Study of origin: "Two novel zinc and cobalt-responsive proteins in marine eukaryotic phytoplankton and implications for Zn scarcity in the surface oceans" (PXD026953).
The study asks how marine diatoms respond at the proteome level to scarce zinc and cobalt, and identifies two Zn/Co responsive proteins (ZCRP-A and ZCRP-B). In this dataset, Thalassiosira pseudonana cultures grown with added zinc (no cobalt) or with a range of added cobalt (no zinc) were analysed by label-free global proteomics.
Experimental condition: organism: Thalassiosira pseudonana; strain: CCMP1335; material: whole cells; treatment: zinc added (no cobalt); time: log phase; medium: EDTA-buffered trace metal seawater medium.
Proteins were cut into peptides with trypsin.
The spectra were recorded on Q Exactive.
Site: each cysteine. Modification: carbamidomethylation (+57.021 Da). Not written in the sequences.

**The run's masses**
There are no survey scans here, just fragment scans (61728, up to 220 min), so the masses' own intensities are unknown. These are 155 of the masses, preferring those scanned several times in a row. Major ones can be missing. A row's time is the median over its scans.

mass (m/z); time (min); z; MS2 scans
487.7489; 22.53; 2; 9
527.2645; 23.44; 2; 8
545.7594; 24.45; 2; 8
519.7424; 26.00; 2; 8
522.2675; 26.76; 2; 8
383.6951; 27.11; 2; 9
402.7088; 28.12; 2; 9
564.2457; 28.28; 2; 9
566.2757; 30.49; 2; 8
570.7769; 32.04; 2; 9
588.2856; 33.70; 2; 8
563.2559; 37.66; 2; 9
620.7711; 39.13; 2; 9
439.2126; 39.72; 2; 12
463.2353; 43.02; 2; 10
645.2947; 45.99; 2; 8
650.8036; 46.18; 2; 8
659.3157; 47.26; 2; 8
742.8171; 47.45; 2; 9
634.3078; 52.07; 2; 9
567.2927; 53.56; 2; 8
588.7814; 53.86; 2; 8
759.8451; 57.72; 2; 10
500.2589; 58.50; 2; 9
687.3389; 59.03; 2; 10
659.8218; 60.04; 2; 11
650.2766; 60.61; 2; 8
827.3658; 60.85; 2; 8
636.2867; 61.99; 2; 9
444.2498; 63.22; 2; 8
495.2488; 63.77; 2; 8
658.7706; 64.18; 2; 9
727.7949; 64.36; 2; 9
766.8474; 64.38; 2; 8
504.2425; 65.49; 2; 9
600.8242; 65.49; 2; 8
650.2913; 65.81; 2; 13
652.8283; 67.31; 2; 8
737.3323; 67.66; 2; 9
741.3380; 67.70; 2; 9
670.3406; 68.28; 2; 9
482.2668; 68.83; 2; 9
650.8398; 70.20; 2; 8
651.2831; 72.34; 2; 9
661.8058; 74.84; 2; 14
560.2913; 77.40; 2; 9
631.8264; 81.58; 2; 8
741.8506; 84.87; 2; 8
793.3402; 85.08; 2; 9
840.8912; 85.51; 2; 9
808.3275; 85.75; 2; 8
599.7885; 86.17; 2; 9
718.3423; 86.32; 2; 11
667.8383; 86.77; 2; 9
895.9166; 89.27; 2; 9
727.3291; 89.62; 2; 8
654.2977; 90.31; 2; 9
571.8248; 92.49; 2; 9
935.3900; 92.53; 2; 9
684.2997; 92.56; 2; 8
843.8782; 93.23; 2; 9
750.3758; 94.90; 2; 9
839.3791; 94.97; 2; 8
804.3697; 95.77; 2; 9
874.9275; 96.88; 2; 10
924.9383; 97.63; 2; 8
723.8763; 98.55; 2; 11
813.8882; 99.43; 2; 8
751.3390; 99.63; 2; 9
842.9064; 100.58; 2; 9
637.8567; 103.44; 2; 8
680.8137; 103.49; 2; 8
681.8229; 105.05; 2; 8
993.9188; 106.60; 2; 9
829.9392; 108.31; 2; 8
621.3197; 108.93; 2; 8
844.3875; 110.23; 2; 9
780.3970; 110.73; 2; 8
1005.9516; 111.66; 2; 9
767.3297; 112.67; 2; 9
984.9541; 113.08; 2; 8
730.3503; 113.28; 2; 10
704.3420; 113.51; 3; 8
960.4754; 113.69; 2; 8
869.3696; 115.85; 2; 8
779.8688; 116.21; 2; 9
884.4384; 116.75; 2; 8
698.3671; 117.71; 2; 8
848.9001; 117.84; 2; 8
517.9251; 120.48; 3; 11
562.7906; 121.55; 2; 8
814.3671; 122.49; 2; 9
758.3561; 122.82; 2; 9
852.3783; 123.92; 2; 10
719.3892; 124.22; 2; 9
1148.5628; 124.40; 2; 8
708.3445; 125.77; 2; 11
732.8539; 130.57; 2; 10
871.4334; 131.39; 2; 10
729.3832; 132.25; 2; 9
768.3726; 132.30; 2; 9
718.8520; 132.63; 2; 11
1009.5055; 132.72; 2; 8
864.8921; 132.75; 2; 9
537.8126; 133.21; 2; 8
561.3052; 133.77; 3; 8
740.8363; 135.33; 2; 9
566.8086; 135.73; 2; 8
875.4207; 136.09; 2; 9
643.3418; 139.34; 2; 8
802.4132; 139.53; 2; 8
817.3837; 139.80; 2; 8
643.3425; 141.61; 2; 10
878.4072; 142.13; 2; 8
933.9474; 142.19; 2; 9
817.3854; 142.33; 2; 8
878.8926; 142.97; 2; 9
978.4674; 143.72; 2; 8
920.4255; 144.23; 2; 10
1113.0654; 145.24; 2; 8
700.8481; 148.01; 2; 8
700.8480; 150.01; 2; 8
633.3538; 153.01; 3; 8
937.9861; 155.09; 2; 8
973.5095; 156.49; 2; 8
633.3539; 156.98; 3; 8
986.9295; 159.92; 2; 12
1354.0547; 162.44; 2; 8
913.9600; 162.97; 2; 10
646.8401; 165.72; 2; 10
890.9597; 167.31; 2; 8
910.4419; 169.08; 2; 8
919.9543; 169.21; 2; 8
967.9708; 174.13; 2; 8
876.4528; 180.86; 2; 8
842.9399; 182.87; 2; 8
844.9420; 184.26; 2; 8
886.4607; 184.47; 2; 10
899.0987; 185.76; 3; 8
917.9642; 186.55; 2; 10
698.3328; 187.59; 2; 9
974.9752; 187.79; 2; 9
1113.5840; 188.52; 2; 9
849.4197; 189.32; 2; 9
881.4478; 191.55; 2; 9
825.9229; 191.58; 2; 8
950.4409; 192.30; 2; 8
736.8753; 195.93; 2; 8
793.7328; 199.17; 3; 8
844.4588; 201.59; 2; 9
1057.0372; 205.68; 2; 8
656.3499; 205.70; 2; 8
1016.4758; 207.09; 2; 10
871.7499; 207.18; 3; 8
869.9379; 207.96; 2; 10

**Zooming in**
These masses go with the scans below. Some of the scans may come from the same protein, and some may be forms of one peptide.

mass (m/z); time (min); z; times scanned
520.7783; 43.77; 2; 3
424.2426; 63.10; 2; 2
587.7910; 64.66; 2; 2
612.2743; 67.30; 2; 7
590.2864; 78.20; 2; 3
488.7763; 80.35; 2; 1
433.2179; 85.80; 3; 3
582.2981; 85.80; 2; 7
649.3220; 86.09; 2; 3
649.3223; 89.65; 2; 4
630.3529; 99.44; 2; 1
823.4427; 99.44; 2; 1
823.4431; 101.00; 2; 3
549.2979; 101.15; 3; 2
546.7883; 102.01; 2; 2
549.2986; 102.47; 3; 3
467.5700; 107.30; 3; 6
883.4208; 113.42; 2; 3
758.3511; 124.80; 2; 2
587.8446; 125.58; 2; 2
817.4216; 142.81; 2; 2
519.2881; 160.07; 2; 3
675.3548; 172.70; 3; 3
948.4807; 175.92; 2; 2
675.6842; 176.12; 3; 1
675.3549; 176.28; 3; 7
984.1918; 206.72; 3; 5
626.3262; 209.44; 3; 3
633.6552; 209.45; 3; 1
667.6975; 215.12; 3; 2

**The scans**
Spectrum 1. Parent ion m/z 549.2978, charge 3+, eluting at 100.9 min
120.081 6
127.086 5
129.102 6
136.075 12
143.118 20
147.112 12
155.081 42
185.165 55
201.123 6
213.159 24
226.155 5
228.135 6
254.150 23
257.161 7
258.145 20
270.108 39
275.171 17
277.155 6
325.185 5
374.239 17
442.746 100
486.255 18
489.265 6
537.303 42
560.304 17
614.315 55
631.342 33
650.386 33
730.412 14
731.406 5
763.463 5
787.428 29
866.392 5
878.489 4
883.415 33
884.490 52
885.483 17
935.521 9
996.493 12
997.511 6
Best match: DEK[Methyl]VQPGDIIYVQK [very low, 35%] / D[Methyl]EKVQPGDIIYVQK [very low, 30%] / DE[Methyl]KVQPGDIIYVQK [very low, 20%]
Too few site-determining ions to place the modification firmly.
Annotated peaks for the first candidate:
120.081 6 n/a
127.086 5 n/a
129.102 6 y1-H2O
136.075 12 Imm-Y
143.118 20 n/a
147.112 12 y1
155.081 42 n/a
185.165 55 n/a
201.123 6 n/a
213.159 24 n/a
226.155 5 n/a
228.135 6 n/a
254.150 23 n/a
257.161 7 y2-H2O
258.145 20 y2-NH3
270.108 39 int(PGD)
275.171 17 y2
277.155 6 n/a
325.185 5 int(VQP)
374.239 17 y3
442.746 100 n/a
486.255 18 b4
489.265 6 n/a
537.303 42 y4
560.304 17 n/a
614.315 55 b5
631.342 33 n/a
650.386 33 y5
730.412 14 n/a
731.406 5 n/a
763.463 5 y6
787.428 29 n/a
866.392 5 b8-NH3
878.489 4 y7
883.415 33 b8
884.490 52 n/a
885.483 17 n/a
935.521 9 y8
996.493 12 b9
997.511 6 n/a

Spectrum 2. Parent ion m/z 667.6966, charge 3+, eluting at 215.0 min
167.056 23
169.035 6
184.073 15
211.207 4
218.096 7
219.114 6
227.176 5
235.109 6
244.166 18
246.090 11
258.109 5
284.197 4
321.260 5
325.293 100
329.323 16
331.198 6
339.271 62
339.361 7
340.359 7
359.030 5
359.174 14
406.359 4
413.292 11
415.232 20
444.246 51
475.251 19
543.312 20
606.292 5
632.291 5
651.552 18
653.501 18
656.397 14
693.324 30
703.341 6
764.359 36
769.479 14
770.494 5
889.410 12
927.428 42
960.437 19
Best match: NMITGSATADVGLLLVPAEK as its M+1 isotope [high, 90%]
Annotated peaks:
167.056 23 n/a
169.035 6 n/a
184.073 15 n/a
211.207 4 n/a
218.096 7 a2
219.114 6 n/a
227.176 5 n/a
235.109 6 n/a
244.166 18 n/a
246.090 11 b2
258.109 5 n/a
284.197 4 n/a
321.260 5 n/a
325.293 100 n/a
329.323 16 n/a
331.198 6 n/a
339.271 62 n/a
339.361 7 n/a
340.359 7 n/a
359.030 5 n/a
359.174 14 b3
406.359 4 n/a
413.292 11 n/a
415.232 20 n/a
444.246 51 y4
475.251 19 n/a
543.312 20 y5
606.292 5 n/a
632.291 5 n/a
651.552 18 n/a
653.501 18 n/a
656.397 14 y6
693.324 30 n/a
703.341 6 n/a
764.359 36 n/a
769.479 14 y7
770.494 5 n/a
889.410 12 n/a
927.428 42 n/a
960.437 19 n/a

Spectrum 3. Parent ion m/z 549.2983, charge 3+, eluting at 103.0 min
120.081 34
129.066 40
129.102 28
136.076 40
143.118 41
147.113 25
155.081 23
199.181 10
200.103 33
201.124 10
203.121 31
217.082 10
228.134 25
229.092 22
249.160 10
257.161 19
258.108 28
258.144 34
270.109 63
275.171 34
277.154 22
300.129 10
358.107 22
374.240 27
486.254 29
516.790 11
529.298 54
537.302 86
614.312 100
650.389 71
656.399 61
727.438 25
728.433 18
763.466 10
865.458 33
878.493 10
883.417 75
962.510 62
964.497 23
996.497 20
Best match: no peptide assigned

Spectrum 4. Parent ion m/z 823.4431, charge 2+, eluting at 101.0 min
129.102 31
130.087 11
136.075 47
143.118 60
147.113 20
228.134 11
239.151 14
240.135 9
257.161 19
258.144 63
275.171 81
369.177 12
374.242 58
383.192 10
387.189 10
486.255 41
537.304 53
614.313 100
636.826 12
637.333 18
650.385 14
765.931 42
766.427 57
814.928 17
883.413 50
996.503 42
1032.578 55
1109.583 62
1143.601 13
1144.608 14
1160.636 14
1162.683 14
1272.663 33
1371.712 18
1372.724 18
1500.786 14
Best match: unknown

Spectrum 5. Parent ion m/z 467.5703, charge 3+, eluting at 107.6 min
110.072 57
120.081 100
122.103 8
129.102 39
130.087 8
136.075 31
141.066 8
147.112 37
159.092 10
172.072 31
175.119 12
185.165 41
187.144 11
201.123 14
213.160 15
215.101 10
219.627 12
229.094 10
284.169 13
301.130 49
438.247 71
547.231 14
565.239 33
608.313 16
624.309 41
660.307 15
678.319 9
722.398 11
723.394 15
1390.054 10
Best match: YHYTIVDAPGHK [very high, 99%]
Annotated peaks:
110.072 57 Imm-H
120.081 100 n/a
122.103 8 n/a
129.102 39 y1-H2O
130.087 8 y1-NH3
136.075 31 Imm-Y
141.066 8 n/a
147.112 37 y1
159.092 10 n/a
172.072 31 n/a
175.119 12 n/a
185.165 41 int(IV-CO)
187.144 11 n/a
201.123 14 n/a
213.160 15 int(IV)
215.101 10 int(VD)
219.627 12 y4²⁺
229.094 10 n/a
284.169 13 y2
301.130 49 b2
438.247 71 y4
547.231 14 b4-H2O
565.239 33 b4
608.313 16 n/a
624.309 41 y6
660.307 15 b5-H2O
678.319 9 b5
722.398 11 n/a
723.394 15 n/a
1390.054 10 n/a

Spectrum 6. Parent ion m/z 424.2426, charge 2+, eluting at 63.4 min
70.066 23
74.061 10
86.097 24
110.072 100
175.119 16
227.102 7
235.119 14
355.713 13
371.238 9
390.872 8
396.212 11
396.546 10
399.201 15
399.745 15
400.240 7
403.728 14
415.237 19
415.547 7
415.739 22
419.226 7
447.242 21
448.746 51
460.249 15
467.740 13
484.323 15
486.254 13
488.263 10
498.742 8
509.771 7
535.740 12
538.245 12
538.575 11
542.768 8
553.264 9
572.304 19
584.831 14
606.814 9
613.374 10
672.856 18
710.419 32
Best match: HPELPVR [very high, 99%]
Annotated peaks:
70.066 23 Imm-P
74.061 10 n/a
86.097 24 Imm-L/I
110.072 100 Imm-H
175.119 16 y1
227.102 7 int(PE)
235.119 14 b2
355.713 13 y6²⁺
371.238 9 y3
390.872 8 n/a
396.212 11 n/a
396.546 10 n/a
399.201 15 n/a
399.745 15 n/a
400.240 7 n/a
403.728 14 n/a
415.237 19 prec-H2O²⁺
415.547 7 n/a
415.739 22 n/a
419.226 7 n/a
447.242 21 n/a
448.746 51 n/a
460.249 15 n/a
467.740 13 n/a
484.323 15 y4
486.254 13 n/a
488.263 10 n/a
498.742 8 n/a
509.771 7 n/a
535.740 12 n/a
538.245 12 n/a
538.575 11 n/a
542.768 8 n/a
553.264 9 n/a
572.304 19 n/a
584.831 14 n/a
606.814 9 n/a
613.374 10 y5
672.856 18 n/a
710.419 32 y6

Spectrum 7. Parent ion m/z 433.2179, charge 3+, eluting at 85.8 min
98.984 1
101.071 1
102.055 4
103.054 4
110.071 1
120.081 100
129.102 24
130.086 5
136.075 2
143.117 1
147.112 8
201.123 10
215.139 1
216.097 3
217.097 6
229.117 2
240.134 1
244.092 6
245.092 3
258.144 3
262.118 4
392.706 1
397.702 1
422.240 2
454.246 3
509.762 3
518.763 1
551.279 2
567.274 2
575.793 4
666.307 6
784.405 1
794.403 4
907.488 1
Best match: FNEIKDEFQK [very high, 99%]
Annotated peaks:
98.984 1 n/a
101.071 1 Imm-Q
102.055 4 Imm-E
103.054 4 n/a
110.071 1 n/a
120.081 100 Imm-F
129.102 24 y1-H2O
130.086 5 y1-NH3
136.075 2 n/a
143.117 1 n/a
147.112 8 y1
201.123 10 n/a
215.139 1 n/a
216.097 3 int(NE-CO)
217.097 6 n/a
229.117 2 n/a
240.134 1 n/a
244.092 6 int(NE)
245.092 3 b2-NH3
258.144 3 y2-NH3
262.118 4 b2
392.706 1 n/a
397.702 1 y6²⁺
422.240 2 y3
454.246 3 y7²⁺
509.762 3 y8-H2O²⁺
518.763 1 y8²⁺
551.279 2 y4
567.274 2 b9-H2O²⁺
575.793 4 y9²⁺
666.307 6 y5
784.405 1 n/a
794.403 4 y6
907.488 1 y7

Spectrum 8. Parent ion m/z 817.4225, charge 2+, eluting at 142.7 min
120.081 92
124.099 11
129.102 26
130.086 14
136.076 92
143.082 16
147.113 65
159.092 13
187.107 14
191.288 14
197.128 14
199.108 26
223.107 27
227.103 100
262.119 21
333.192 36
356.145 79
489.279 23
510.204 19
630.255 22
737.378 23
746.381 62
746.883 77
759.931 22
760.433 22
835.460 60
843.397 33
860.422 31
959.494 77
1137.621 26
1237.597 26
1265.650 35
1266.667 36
Best match: unidentified

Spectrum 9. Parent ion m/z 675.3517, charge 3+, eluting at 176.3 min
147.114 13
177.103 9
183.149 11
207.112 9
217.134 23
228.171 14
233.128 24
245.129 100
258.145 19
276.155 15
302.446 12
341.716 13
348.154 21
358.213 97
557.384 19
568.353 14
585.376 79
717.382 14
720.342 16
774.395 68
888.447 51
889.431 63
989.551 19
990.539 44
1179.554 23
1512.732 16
Best match: KVPFIPYSGFNGDNLVEK [very high, 99%]
Annotated peaks:
147.114 13 y1
177.103 9 n/a
183.149 11 n/a
207.112 9 n/a
217.134 23 int(PF-CO)
228.171 14 b2
233.128 24 n/a
245.129 100 int(PF)
258.145 19 y2-H2O
276.155 15 y2
302.446 12 n/a
341.716 13 b6²⁺
348.154 21 int(PYS)
358.213 97 int(PFI)
557.384 19 a5
568.353 14 b5-NH3
585.376 79 b5
717.382 14 y6
720.342 16 y13²⁺
774.395 68 y7
888.447 51 y8
889.431 63 n/a
989.551 19 b9
990.539 44 n/a
1179.554 23 y11
1512.732 16 n/a

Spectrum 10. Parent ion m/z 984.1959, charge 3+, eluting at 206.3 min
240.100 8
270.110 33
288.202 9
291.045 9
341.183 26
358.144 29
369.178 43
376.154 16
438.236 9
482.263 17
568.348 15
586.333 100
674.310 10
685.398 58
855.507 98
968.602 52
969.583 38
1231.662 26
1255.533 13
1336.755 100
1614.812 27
Best match: GVGQIICGTVEQGTLTPGDVIGIVPSNLR [high, 90%]
Annotated peaks:
240.100 8 n/a
270.110 33 int(PGD)
288.202 9 y2
291.045 9 n/a
341.183 26 n/a
358.144 29 n/a
369.178 43 int(PGDV)
376.154 16 n/a
438.236 9 b5-NH3
482.263 17 int(PGDVI)
568.348 15 b6
586.333 100 y5
674.310 10 n/a
685.398 58 y6
855.507 98 y8
968.602 52 y9
969.583 38 n/a
1231.662 26 n/a
1255.533 13 n/a
1336.755 100 y13
1614.812 27 b16

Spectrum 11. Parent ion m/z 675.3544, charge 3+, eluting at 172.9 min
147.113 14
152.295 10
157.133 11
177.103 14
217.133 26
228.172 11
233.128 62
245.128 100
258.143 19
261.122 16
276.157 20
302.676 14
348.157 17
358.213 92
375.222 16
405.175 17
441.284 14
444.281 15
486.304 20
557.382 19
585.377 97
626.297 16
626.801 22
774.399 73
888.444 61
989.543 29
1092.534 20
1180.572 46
The same precursor as scan 9, but 3 min earlier. Shared peaks include that scan's b2, b5, b9, y1, y2, y7 and y8.
Best match: KVPFIPYSGFNGDNLVEK [very high, 99%]
Annotated peaks:
147.113 14 y1
152.295 10 n/a
157.133 11 n/a
177.103 14 n/a
217.133 26 int(PF-CO)
228.172 11 b2
233.128 62 int(PY-CO)
245.128 100 int(PF)
258.143 19 y2-H2O
261.122 16 int(PY)
276.157 20 y2
302.676 14 n/a
348.157 17 int(PYS)
358.213 92 int(PFI)
375.222 16 y3
405.175 17 int(PYSG)
441.284 14 n/a
444.281 15 n/a
486.304 20 n/a
557.382 19 a5
585.377 97 b5
626.297 16 n/a
626.801 22 n/a
774.399 73 y7
888.444 61 y8
989.543 29 b9
1092.534 20 y10
1180.572 46 n/a

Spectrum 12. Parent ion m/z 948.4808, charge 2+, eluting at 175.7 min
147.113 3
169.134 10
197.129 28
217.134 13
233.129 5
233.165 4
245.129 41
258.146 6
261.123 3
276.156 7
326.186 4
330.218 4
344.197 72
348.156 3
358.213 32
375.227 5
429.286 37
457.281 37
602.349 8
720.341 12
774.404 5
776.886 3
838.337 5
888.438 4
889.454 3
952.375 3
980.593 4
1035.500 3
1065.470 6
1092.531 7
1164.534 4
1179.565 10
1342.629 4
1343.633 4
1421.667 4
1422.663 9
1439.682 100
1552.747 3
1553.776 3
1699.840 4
Relative to scan 9, the neutral mass is about 128.09 Da lighter. Shared peaks include scan 9's y1, y2, y7, y8 and y13²⁺. Moved by the same mass: that scan's b5 to 457.281 (b4 here).
Best match: VPFIPYSGFNGDNLVEK [very high, 99%]
Annotated peaks:
147.113 3 y1
169.134 10 a2
197.129 28 b2
217.134 13 int(PF-CO)
233.129 5 int(PY-CO)
233.165 4 n/a
245.129 41 int(PF)
258.146 6 y2-H2O
261.123 3 int(PY)
276.156 7 y2
326.186 4 b3-H2O
330.218 4 n/a
344.197 72 b3
348.156 3 int(PYS)
358.213 32 int(PFI)
375.227 5 y3
429.286 37 a4
457.281 37 b4
602.349 8 y5
720.341 12 y13²⁺
774.404 5 y7
776.886 3 y14²⁺
838.337 5 n/a
888.438 4 y8
889.454 3 n/a
952.375 3 n/a
980.593 4 n/a
1035.500 3 y9
1065.470 6 n/a
1092.531 7 y10
1164.534 4 n/a
1179.565 10 b11
1342.629 4 y12
1343.633 4 y12 isotope
1421.667 4 y13-H2O
1422.663 9 y13-NH3
1439.682 100 y13
1552.747 3 y14
1553.776 3 n/a
1699.840 4 y15

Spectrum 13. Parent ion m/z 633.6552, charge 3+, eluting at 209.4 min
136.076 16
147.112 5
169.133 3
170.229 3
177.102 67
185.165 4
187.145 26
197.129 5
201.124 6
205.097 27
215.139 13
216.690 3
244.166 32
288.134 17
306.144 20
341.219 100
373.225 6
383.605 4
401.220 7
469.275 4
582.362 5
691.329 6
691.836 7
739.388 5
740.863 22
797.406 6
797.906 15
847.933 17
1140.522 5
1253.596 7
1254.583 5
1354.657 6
Best match: GFTLVECLNNFIQPPK with a sodium ion in place of a proton (+21.982 Da) (unlocalised) [high, 90%]
Annotated peaks:
136.076 16 n/a
147.112 5 y1
169.133 3 n/a
170.229 3 n/a
177.102 67 a2
185.165 4 n/a
187.145 26 int(TL-CO)
197.129 5 int(TL-H2O)
201.124 6 n/a
205.097 27 b2
215.139 13 int(TL)
216.690 3 n/a
244.166 32 y2
288.134 17 b3-H2O
306.144 20 b3
341.219 100 y3
373.225 6 n/a
383.605 4 n/a
401.220 7 b4-H2O
469.275 4 y4
582.362 5 y5
691.329 6 y11²⁺
691.836 7 y11²⁺ isotope
739.388 5 n/a
740.863 22 y12²⁺
797.406 6 y13²⁺
797.906 15 n/a
847.933 17 y14²⁺
1140.522 5 n/a
1253.596 7 n/a
1254.583 5 n/a
1354.657 6 n/a

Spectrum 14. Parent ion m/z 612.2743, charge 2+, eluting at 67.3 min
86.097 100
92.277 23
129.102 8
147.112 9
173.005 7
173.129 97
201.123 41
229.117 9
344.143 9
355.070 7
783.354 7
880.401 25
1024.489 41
Best match: IDDPSSFDAEK [high, 90%]
Annotated peaks:
86.097 100 Imm-L/I
92.277 23 n/a
129.102 8 y1-H2O
147.112 9 y1
173.005 7 n/a
173.129 97 n/a
201.123 41 a2
229.117 9 b2
344.143 9 b3
355.070 7 n/a
783.354 7 y7
880.401 25 y8
1024.489 41 n/a

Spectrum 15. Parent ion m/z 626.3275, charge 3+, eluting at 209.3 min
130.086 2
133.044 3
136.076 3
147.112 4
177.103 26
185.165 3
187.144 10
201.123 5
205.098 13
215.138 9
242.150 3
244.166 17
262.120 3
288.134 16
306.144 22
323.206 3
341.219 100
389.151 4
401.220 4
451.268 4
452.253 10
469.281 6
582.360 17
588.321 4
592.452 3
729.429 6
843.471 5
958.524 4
Compared with scan 13, this peptide measures about 21.98 Da lighter. Recurring here: that scan's b2, b3, y1, y2, y3, y4 and y5.
Best match: GFTLVECLNNFIQPPK [very high, 99%]
Annotated peaks:
130.086 2 y1-NH3
133.044 3 Imm-C(cam)
136.076 3 n/a
147.112 4 y1
177.103 26 a2
185.165 3 n/a
187.144 10 int(TL-CO)
201.123 5 n/a
205.098 13 b2
215.138 9 int(TL)
242.150 3 int(IQ)
244.166 17 y2
262.120 3 int(NF)
288.134 16 b3-H2O
306.144 22 b3
323.206 3 y3-H2O
341.219 100 y3
389.151 4 int(VEC)
401.220 4 b4-H2O
451.268 4 y4-H2O
452.253 10 y4-NH3
469.281 6 y4
582.360 17 y5
588.321 4 n/a
592.452 3 n/a
729.429 6 y6
843.471 5 y7
958.524 4 n/a

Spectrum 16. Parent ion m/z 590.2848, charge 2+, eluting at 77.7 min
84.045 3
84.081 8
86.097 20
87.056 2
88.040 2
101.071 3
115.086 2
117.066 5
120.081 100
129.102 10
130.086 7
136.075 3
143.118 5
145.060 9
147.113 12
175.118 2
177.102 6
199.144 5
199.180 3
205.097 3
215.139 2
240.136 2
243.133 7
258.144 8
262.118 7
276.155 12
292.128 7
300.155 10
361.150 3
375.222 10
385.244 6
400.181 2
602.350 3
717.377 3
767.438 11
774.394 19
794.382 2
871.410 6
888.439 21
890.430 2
Compared with scan 12, the neutral mass is about 716.39 Da lighter. Shared peaks include that scan's y1, y2, y3, y5, y7 and y8.
Best match: SGFNGDNLVEK [very high, 99%]
Annotated peaks:
84.045 3 Imm-E-H2O
84.081 8 Imm-K-NH3
86.097 20 Imm-L/I
87.056 2 Imm-N
88.040 2 Imm-D
101.071 3 n/a
115.086 2 n/a
117.066 5 a2
120.081 100 Imm-F
129.102 10 y1-H2O
130.086 7 y1-NH3
136.075 3 n/a
143.118 5 n/a
145.060 9 b2
147.113 12 y1
175.118 2 n/a
177.102 6 int(GF-CO)
199.144 5 n/a
199.180 3 n/a
205.097 3 int(GF)
215.139 2 n/a
240.136 2 n/a
243.133 7 n/a
258.144 8 y2-H2O
262.118 7 int(FN)
276.155 12 y2
292.128 7 b3
300.155 10 n/a
361.150 3 n/a
375.222 10 y3
385.244 6 n/a
400.181 2 int(GDNL)
602.350 3 y5
717.377 3 y6
767.438 11 n/a
774.394 19 y7
794.382 2 n/a
871.410 6 y8-NH3
888.439 21 y8
890.430 2 n/a

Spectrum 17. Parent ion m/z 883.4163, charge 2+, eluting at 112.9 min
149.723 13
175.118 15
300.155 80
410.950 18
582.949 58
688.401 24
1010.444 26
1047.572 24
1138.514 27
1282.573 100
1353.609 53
Best match: ADLLAGSGAYGGLSDQDR [high, 90%]
Annotated peaks:
149.723 13 n/a
175.118 15 y1
300.155 80 b3
410.950 18 n/a
582.949 58 n/a
688.401 24 n/a
1010.444 26 y9
1047.572 24 n/a
1138.514 27 y11
1282.573 100 y13
1353.609 53 y14

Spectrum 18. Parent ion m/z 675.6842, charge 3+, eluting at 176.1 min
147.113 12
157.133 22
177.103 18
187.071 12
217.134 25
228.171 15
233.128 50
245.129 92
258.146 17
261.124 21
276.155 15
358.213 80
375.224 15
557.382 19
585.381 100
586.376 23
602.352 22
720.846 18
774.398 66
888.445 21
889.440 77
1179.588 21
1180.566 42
Compared with scan 11, this peptide measures about 0.99 Da heavier. Recurring here: that scan's b2, b5, y1, y2, y3 and y7. Moved by the same mass: that scan's y8 to 889.440.
Best match: KVPFIPYSGFN[Deamidated]GDNLVEK [high, 90%]
Annotated peaks:
147.113 12 y1
157.133 22 n/a
177.103 18 n/a
187.071 12 n/a
217.134 25 int(PF-CO)
228.171 15 b2
233.128 50 int(PY-CO)
245.129 92 int(PF)
258.146 17 y2-H2O
261.124 21 int(PY)
276.155 15 y2
358.213 80 int(PFI)
375.224 15 y3
557.382 19 a5
585.381 100 b5
586.376 23 n/a
602.352 22 y5
720.846 18 y13²⁺
774.398 66 y7
888.445 21 n/a
889.440 77 y8
1179.588 21 n/a
1180.566 42 y11

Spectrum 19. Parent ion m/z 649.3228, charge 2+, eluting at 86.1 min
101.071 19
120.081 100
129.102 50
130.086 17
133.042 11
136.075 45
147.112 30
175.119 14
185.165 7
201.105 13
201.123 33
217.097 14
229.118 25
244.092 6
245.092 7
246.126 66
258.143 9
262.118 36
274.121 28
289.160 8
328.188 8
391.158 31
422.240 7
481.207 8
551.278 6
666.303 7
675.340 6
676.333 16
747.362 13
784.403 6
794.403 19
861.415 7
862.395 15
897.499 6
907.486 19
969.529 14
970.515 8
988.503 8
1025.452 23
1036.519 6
The same neutral mass as scan 7, in a different charge state and at about the same time. Recurring here: that scan's b2, y1, y3, y4, y5, y6 and y7.
Best match: FNEIKDEFQK [very high, 99%]
Annotated peaks:
101.071 19 Imm-Q
120.081 100 Imm-F
129.102 50 y1-H2O
130.086 17 y1-NH3
133.042 11 n/a
136.075 45 n/a
147.112 30 y1
175.119 14 n/a
185.165 7 n/a
201.105 13 n/a
201.123 33 n/a
217.097 14 n/a
229.118 25 n/a
244.092 6 n/a
245.092 7 b2-NH3
246.126 66 n/a
258.143 9 y2-NH3
262.118 36 b2
274.121 28 n/a
289.160 8 n/a
328.188 8 n/a
391.158 31 b3
422.240 7 y3
481.207 8 n/a
551.278 6 y4
666.303 7 y5
675.340 6 n/a
676.333 16 n/a
747.362 13 b6
784.403 6 n/a
794.403 19 y6
861.415 7 n/a
862.395 15 n/a
897.499 6 n/a
907.486 19 y7
969.529 14 n/a
970.515 8 n/a
988.503 8 n/a
1025.452 23 n/a
1036.519 6 y8

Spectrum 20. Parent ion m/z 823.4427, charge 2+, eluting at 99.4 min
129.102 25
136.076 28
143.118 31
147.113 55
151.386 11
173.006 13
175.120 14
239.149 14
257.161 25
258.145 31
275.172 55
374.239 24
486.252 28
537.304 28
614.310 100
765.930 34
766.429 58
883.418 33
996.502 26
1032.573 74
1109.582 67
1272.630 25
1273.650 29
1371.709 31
Best match: no reliable match

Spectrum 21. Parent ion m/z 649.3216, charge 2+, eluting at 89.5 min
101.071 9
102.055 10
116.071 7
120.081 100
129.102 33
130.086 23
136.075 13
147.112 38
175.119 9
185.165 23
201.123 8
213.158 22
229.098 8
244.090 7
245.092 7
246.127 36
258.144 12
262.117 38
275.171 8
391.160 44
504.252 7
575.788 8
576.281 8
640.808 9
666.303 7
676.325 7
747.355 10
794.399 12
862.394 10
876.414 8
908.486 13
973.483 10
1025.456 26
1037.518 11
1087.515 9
The same precursor as scan 19, but 3 min later. Shared peaks include that scan's b2, b3, b6, y1, y5 and y6.
Best match: FNEIKDEFQK [very high, 99%]
Annotated peaks:
101.071 9 Imm-Q
102.055 10 Imm-E
116.071 7 n/a
120.081 100 Imm-F
129.102 33 y1-H2O
130.086 23 y1-NH3
136.075 13 n/a
147.112 38 y1
175.119 9 n/a
185.165 23 n/a
201.123 8 n/a
213.158 22 n/a
229.098 8 n/a
244.090 7 int(NE)
245.092 7 b2-NH3
246.127 36 n/a
258.144 12 y2-NH3
262.117 38 b2
275.171 8 y2
391.160 44 b3
504.252 7 b4
575.788 8 y9²⁺
576.281 8 n/a
640.808 9 prec-NH3²⁺
666.303 7 y5
676.325 7 n/a
747.355 10 b6
794.399 12 y6
862.394 10 n/a
876.414 8 b7
908.486 13 n/a
973.483 10 n/a
1025.456 26 n/a
1037.518 11 n/a
1087.515 9 n/a

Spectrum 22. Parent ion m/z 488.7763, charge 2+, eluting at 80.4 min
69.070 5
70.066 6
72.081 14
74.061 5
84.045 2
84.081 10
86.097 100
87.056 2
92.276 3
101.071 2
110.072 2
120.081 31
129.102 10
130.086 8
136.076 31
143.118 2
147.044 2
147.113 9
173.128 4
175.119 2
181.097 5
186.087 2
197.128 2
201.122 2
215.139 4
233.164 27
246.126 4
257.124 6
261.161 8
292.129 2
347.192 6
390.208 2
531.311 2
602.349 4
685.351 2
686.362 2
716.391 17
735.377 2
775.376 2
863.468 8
Best match: not identified

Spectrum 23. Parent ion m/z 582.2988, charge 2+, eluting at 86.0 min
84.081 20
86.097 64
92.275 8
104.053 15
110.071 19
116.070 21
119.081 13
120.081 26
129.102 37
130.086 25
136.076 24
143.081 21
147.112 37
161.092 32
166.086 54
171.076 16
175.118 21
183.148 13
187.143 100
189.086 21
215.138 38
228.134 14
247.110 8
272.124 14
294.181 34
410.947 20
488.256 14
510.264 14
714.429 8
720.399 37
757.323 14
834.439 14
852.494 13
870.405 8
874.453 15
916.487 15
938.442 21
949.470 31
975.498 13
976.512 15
Best match: STTCGHLIFK [very high, 99%]
Annotated peaks:
84.081 20 Imm-K-NH3
86.097 64 Imm-L/I
92.275 8 n/a
104.053 15 n/a
110.071 19 Imm-H
116.070 21 n/a
119.081 13 n/a
120.081 26 Imm-F
129.102 37 y1-H2O
130.086 25 y1-NH3
136.076 24 n/a
143.081 21 n/a
147.112 37 y1
161.092 32 a2
166.086 54 n/a
171.076 16 b2-H2O
175.118 21 n/a
183.148 13 n/a
187.143 100 n/a
189.086 21 b2
215.138 38 n/a
228.134 14 n/a
247.110 8 n/a
272.124 14 b3-H2O
294.181 34 y2
410.947 20 n/a
488.256 14 y8²⁺
510.264 14 n/a
714.429 8 y6
720.399 37 n/a
757.323 14 b7
834.439 14 n/a
852.494 13 n/a
870.405 8 b8
874.453 15 y7
916.487 15 n/a
938.442 21 n/a
949.470 31 n/a
975.498 13 y8
976.512 15 n/a

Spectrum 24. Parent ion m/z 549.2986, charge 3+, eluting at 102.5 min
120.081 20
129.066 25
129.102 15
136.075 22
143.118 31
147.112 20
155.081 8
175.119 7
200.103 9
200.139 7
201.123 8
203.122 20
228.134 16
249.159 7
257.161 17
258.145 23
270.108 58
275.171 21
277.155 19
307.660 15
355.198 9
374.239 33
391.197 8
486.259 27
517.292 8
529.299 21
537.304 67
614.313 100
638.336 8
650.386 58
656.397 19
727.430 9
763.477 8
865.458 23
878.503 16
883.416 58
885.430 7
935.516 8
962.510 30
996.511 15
Best match: none found

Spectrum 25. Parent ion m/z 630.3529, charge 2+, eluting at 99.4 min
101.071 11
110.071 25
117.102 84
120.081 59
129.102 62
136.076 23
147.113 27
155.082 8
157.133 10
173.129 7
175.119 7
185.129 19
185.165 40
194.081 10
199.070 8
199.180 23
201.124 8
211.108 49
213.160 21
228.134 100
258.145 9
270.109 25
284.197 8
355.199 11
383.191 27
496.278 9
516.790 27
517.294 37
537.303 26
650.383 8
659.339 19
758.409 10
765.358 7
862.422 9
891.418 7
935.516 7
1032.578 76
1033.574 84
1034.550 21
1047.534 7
Best match: VQPGDIIYVQK [very high, 99%]
Annotated peaks:
101.071 11 Imm-Q
110.071 25 n/a
117.102 84 n/a
120.081 59 n/a
129.102 62 y1-H2O
136.076 23 Imm-Y
147.113 27 y1
155.082 8 n/a
157.133 10 n/a
173.129 7 n/a
175.119 7 n/a
185.129 19 n/a
185.165 40 n/a
194.081 10 n/a
199.070 8 n/a
199.180 23 n/a
201.124 8 n/a
211.108 49 b2-NH3
213.160 21 n/a
228.134 100 b2
258.145 9 y2-NH3
270.109 25 int(PGD)
284.197 8 n/a
355.199 11 n/a
383.191 27 int(PGDI)
496.278 9 int(PGDII)
516.790 27 y9²⁺
517.294 37 n/a
537.303 26 y4
650.383 8 y5
659.339 19 int(PGDIIY)
758.409 10 n/a
765.358 7 n/a
862.422 9 n/a
891.418 7 n/a
935.516 7 y8
1032.578 76 y9
1033.574 84 y9 isotope
1034.550 21 n/a
1047.534 7 n/a

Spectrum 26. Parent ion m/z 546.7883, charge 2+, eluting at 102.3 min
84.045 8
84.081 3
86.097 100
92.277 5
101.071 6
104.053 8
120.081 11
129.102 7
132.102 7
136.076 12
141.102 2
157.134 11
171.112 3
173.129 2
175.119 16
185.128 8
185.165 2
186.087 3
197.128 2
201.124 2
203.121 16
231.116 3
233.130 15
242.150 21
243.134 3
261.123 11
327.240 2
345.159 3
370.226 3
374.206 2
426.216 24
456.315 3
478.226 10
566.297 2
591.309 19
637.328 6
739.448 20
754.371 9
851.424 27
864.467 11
Best match: AGLPYLTSDR [very high, 99%]
Annotated peaks:
84.045 8 n/a
84.081 3 n/a
86.097 100 Imm-L/I
92.277 5 n/a
101.071 6 a2
104.053 8 n/a
120.081 11 n/a
129.102 7 n/a
132.102 7 n/a
136.076 12 Imm-Y
141.102 2 n/a
157.134 11 n/a
171.112 3 int(GL)
173.129 2 n/a
175.119 16 y1
185.128 8 n/a
185.165 2 n/a
186.087 3 n/a
197.128 2 n/a
201.124 2 n/a
203.121 16 n/a
231.116 3 n/a
233.130 15 int(PY-CO)
242.150 21 b3
243.134 3 n/a
261.123 11 int(PY)
327.240 2 n/a
345.159 3 n/a
370.226 3 n/a
374.206 2 int(LPY)
426.216 24 y7²⁺
456.315 3 n/a
478.226 10 y4
566.297 2 n/a
591.309 19 y5
637.328 6 n/a
739.448 20 n/a
754.371 9 y6
851.424 27 y7
864.467 11 n/a

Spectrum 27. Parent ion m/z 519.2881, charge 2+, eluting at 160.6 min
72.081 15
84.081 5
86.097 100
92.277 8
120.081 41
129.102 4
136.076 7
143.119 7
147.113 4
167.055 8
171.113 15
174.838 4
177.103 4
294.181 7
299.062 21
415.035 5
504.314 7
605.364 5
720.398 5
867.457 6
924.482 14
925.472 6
Best match: LGFDTPLFK [very high, 99%]
Annotated peaks:
72.081 15 n/a
84.081 5 Imm-K-NH3
86.097 100 Imm-L/I
92.277 8 n/a
120.081 41 Imm-F
129.102 4 y1-H2O
136.076 7 n/a
143.119 7 a2
147.113 4 y1
167.055 8 n/a
171.113 15 b2
174.838 4 n/a
177.103 4 n/a
294.181 7 y2
299.062 21 n/a
415.035 5 n/a
504.314 7 y4
605.364 5 y5
720.398 5 y6
867.457 6 y7
924.482 14 y8
925.472 6 n/a

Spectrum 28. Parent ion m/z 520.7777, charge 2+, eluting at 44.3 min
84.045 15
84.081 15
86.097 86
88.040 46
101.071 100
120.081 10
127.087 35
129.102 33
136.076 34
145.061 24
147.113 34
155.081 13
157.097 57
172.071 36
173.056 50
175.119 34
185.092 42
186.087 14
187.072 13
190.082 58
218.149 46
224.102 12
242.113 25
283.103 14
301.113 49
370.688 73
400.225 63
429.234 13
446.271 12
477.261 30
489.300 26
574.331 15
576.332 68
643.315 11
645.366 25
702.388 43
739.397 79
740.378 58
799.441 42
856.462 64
Best match: SPGPGAQSALR [very high, 99%]
Annotated peaks:
84.045 15 Imm-Q-NH3
84.081 15 n/a
86.097 86 Imm-L/I
88.040 46 n/a
101.071 100 Imm-Q
120.081 10 n/a
127.087 35 n/a
129.102 33 n/a
136.076 34 n/a
145.061 24 n/a
147.113 34 n/a
155.081 13 n/a
157.097 57 a2
172.071 36 n/a
173.056 50 n/a
175.119 34 y1
185.092 42 b2
186.087 14 n/a
187.072 13 n/a
190.082 58 n/a
218.149 46 n/a
224.102 12 b3-H2O
242.113 25 b3
283.103 14 n/a
301.113 49 n/a
370.688 73 n/a
400.225 63 y8²⁺
429.234 13 n/a
446.271 12 y4
477.261 30 y10²⁺
489.300 26 n/a
574.331 15 y5
576.332 68 n/a
643.315 11 n/a
645.366 25 y6
702.388 43 y7
739.397 79 n/a
740.378 58 n/a
799.441 42 y8
856.462 64 y9
Probably mixed in: DGQYSSAIAK/2 at m/z 520.26, with y1 (147.113), b2 (173.056), y2 (218.149), b3 (301.113), y5 (489.300), y6 (576.332), y7 (739.397)

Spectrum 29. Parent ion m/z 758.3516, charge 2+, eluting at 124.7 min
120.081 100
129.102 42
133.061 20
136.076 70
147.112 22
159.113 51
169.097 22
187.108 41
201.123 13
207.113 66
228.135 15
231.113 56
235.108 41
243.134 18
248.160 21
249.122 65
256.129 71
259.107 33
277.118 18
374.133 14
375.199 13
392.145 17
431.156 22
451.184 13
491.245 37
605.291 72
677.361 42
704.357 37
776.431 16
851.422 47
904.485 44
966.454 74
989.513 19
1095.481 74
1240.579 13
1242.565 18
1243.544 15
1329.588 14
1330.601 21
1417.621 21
Best match: VSSFEDFVNAGDTK [very high, 99%]
Annotated peaks:
120.081 100 Imm-F
129.102 42 y1-H2O
133.061 20 n/a
136.076 70 n/a
147.112 22 y1
159.113 51 a2
169.097 22 b2-H2O
187.108 41 b2
201.123 13 n/a
207.113 66 int(SF-CO)
228.135 15 n/a
231.113 56 n/a
235.108 41 int(SF)
243.134 18 n/a
248.160 21 y2
249.122 65 int(FE-CO)
256.129 71 b3-H2O
259.107 33 int(FE-H2O)
277.118 18 int(FE)
374.133 14 int(FED-H2O)
375.199 13 n/a
392.145 17 int(FED)
431.156 22 n/a
451.184 13 int(SSFE)
491.245 37 y5
605.291 72 y6
677.361 42 n/a
704.357 37 y7
776.431 16 n/a
851.422 47 y8
904.485 44 n/a
966.454 74 y9
989.513 19 n/a
1095.481 74 y10
1240.579 13 n/a
1242.565 18 y11
1243.544 15 n/a
1329.588 14 y12
1330.601 21 y12 isotope
1417.621 21 n/a

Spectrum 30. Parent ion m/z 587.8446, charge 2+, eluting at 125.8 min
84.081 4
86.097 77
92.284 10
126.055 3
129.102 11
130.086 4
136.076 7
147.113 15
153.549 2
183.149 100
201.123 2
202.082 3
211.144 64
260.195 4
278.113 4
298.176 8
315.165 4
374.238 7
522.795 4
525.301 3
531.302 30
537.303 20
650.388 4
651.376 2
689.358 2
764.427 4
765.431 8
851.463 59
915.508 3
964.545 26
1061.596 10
Best match: LPISNIYNIK [very high, 99%]
Annotated peaks:
84.081 4 Imm-K-NH3
86.097 77 Imm-L/I
92.284 10 n/a
126.055 3 n/a
129.102 11 y1-H2O
130.086 4 y1-NH3
136.076 7 Imm-Y
147.113 15 y1
153.549 2 n/a
183.149 100 a2
201.123 2 int(IS)
202.082 3 int(SN)
211.144 64 b2
260.195 4 y2
278.113 4 int(YN)
298.176 8 int(PIS)
315.165 4 int(ISN)
374.238 7 y3
522.795 4 y9-NH3²⁺
525.301 3 b5
531.302 30 y9²⁺
537.303 20 y4
650.388 4 y5
651.376 2 n/a
689.358 2 n/a
764.427 4 y6
765.431 8 n/a
851.463 59 y7
915.508 3 b8
964.545 26 y8
1061.596 10 y9

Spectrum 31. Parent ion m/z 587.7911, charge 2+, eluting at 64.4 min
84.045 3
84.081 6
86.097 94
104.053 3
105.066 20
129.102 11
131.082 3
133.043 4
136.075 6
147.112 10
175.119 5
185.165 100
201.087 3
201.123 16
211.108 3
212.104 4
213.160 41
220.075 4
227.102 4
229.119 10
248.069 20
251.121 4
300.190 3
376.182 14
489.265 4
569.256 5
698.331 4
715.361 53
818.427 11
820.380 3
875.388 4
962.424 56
Best match: LVSCPEINDK [very high, 99%]
Annotated peaks:
84.045 3 Imm-E-H2O
84.081 6 Imm-K-NH3
86.097 94 Imm-L/I
104.053 3 n/a
105.066 20 n/a
129.102 11 y1-H2O
131.082 3 n/a
133.043 4 Imm-C(cam)
136.075 6 n/a
147.112 10 y1
175.119 5 n/a
185.165 100 a2
201.087 3 n/a
201.123 16 n/a
211.108 3 n/a
212.104 4 n/a
213.160 41 b2
220.075 4 int(SC-CO)
227.102 4 int(PE)
229.119 10 n/a
248.069 20 int(SC)
251.121 4 n/a
300.190 3 b3
376.182 14 y3
489.265 4 y4
569.256 5 int(PEIND)
698.331 4 y6-NH3
715.361 53 y6
818.427 11 n/a
820.380 3 n/a
875.388 4 y7
962.424 56 y8

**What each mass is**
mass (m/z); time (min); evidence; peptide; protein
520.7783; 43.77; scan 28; SPGPGAQSALR; 40S ribosomal protein S14 (B8BQ71)
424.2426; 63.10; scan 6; HPELPVR; Translation elongation factor alpha (B8C995)
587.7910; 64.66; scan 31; LVSCPEINDK; ACS1
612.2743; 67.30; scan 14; IDDPSSFDAEK; NADH dehydrogenase [ubiquinone] flavoprotein 1, mitochondrial (B8CBG7)
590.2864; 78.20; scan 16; SGFNGDNLVEK; Translation elongation factor alpha (B8C995)
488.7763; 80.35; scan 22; not assigned; -
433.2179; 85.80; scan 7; FNEIKDEFQK; Translation elongation factor alpha (B8C995)
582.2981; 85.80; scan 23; STTCGHLIFK; Translation elongation factor alpha (B8C995)
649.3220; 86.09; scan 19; FNEIKDEFQK; Translation elongation factor alpha (B8C995)
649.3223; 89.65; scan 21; FNEIKDEFQK; Translation elongation factor alpha (B8C995)
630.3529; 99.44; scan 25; VQPGDIIYVQK; Translation elongation factor alpha (B8C995)
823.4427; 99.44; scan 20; not assigned; -
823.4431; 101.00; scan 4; not assigned; -
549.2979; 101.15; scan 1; DEK[Methyl]VQPGDIIYVQK (site uncertain); Translation elongation factor alpha (B8C995)
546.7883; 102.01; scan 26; AGLPYLTSDR; ACS1
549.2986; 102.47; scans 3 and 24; not assigned; -
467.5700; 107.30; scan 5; YHYTIVDAPGHK; Translation elongation factor alpha (B8C995)
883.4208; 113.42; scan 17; ADLLAGSGAYGGLSDQDR; NADH dehydrogenase [ubiquinone] flavoprotein 1, mitochondrial (B8CBG7)
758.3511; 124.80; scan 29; VSSFEDFVNAGDTK; ACS1
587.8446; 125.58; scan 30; LPISNIYNIK; Translation elongation factor alpha (B8C995)
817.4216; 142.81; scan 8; not assigned; -
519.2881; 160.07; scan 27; LGFDTPLFK; ACS1
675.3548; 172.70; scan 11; KVPFIPYSGFNGDNLVEK; Translation elongation factor alpha (B8C995)
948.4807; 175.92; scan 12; VPFIPYSGFNGDNLVEK; Translation elongation factor alpha (B8C995)
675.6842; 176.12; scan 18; KVPFIPYSGFN[Deamidated]GDNLVEK; Translation elongation factor alpha (B8C995)
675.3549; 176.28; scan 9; KVPFIPYSGFNGDNLVEK; Translation elongation factor alpha (B8C995)
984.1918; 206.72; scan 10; GVGQIICGTVEQGTLTPGDVIGIVPSNLR; Translation elongation factor alpha (B8C995)
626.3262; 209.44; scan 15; GFTLVECLNNFIQPPK; Translation elongation factor alpha (B8C995)
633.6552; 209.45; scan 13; GFTLVECLNNFIQPPK + a sodium ion in place of a proton (+21.982 Da) (site open); Translation elongation factor alpha (B8C995)
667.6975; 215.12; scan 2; NMITGSATADVGLLLVPAEK as its M+1 isotope; Translation elongation factor alpha (B8C995)

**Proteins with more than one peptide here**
- Scans 1, 2, 5, 6, 7, 9, 10, 11, 12, 13, 15, 16, 18, 19, 21, 23, 25 and 30: 13 peptides of Translation elongation factor alpha (THAPSDRAFT_41829, B8C995, Thalassiosira pseudonana). These scans cover residues 20-29, 84-95, 100-119, 172-181, 192-209, 231-246, 248-293 and 326-339 of its 453 residues.
- Scans 14 and 17: 2 peptides of NADH dehydrogenase [ubiquinone] flavoprotein 1, mitochondrial (THAPSDRAFT_29850, B8CBG7, Thalassiosira pseudonana). These scans cover residues 32-49 and 459-469 of its 499 residues.
- Scans 26, 27, 29 and 31: 4 peptides of Long-chain-fatty-acid--CoA ligase (ACS1, B8BRF3, Thalassiosira pseudonana). These scans cover residues 96-109, 255-263 and 341-360 of its 552 residues.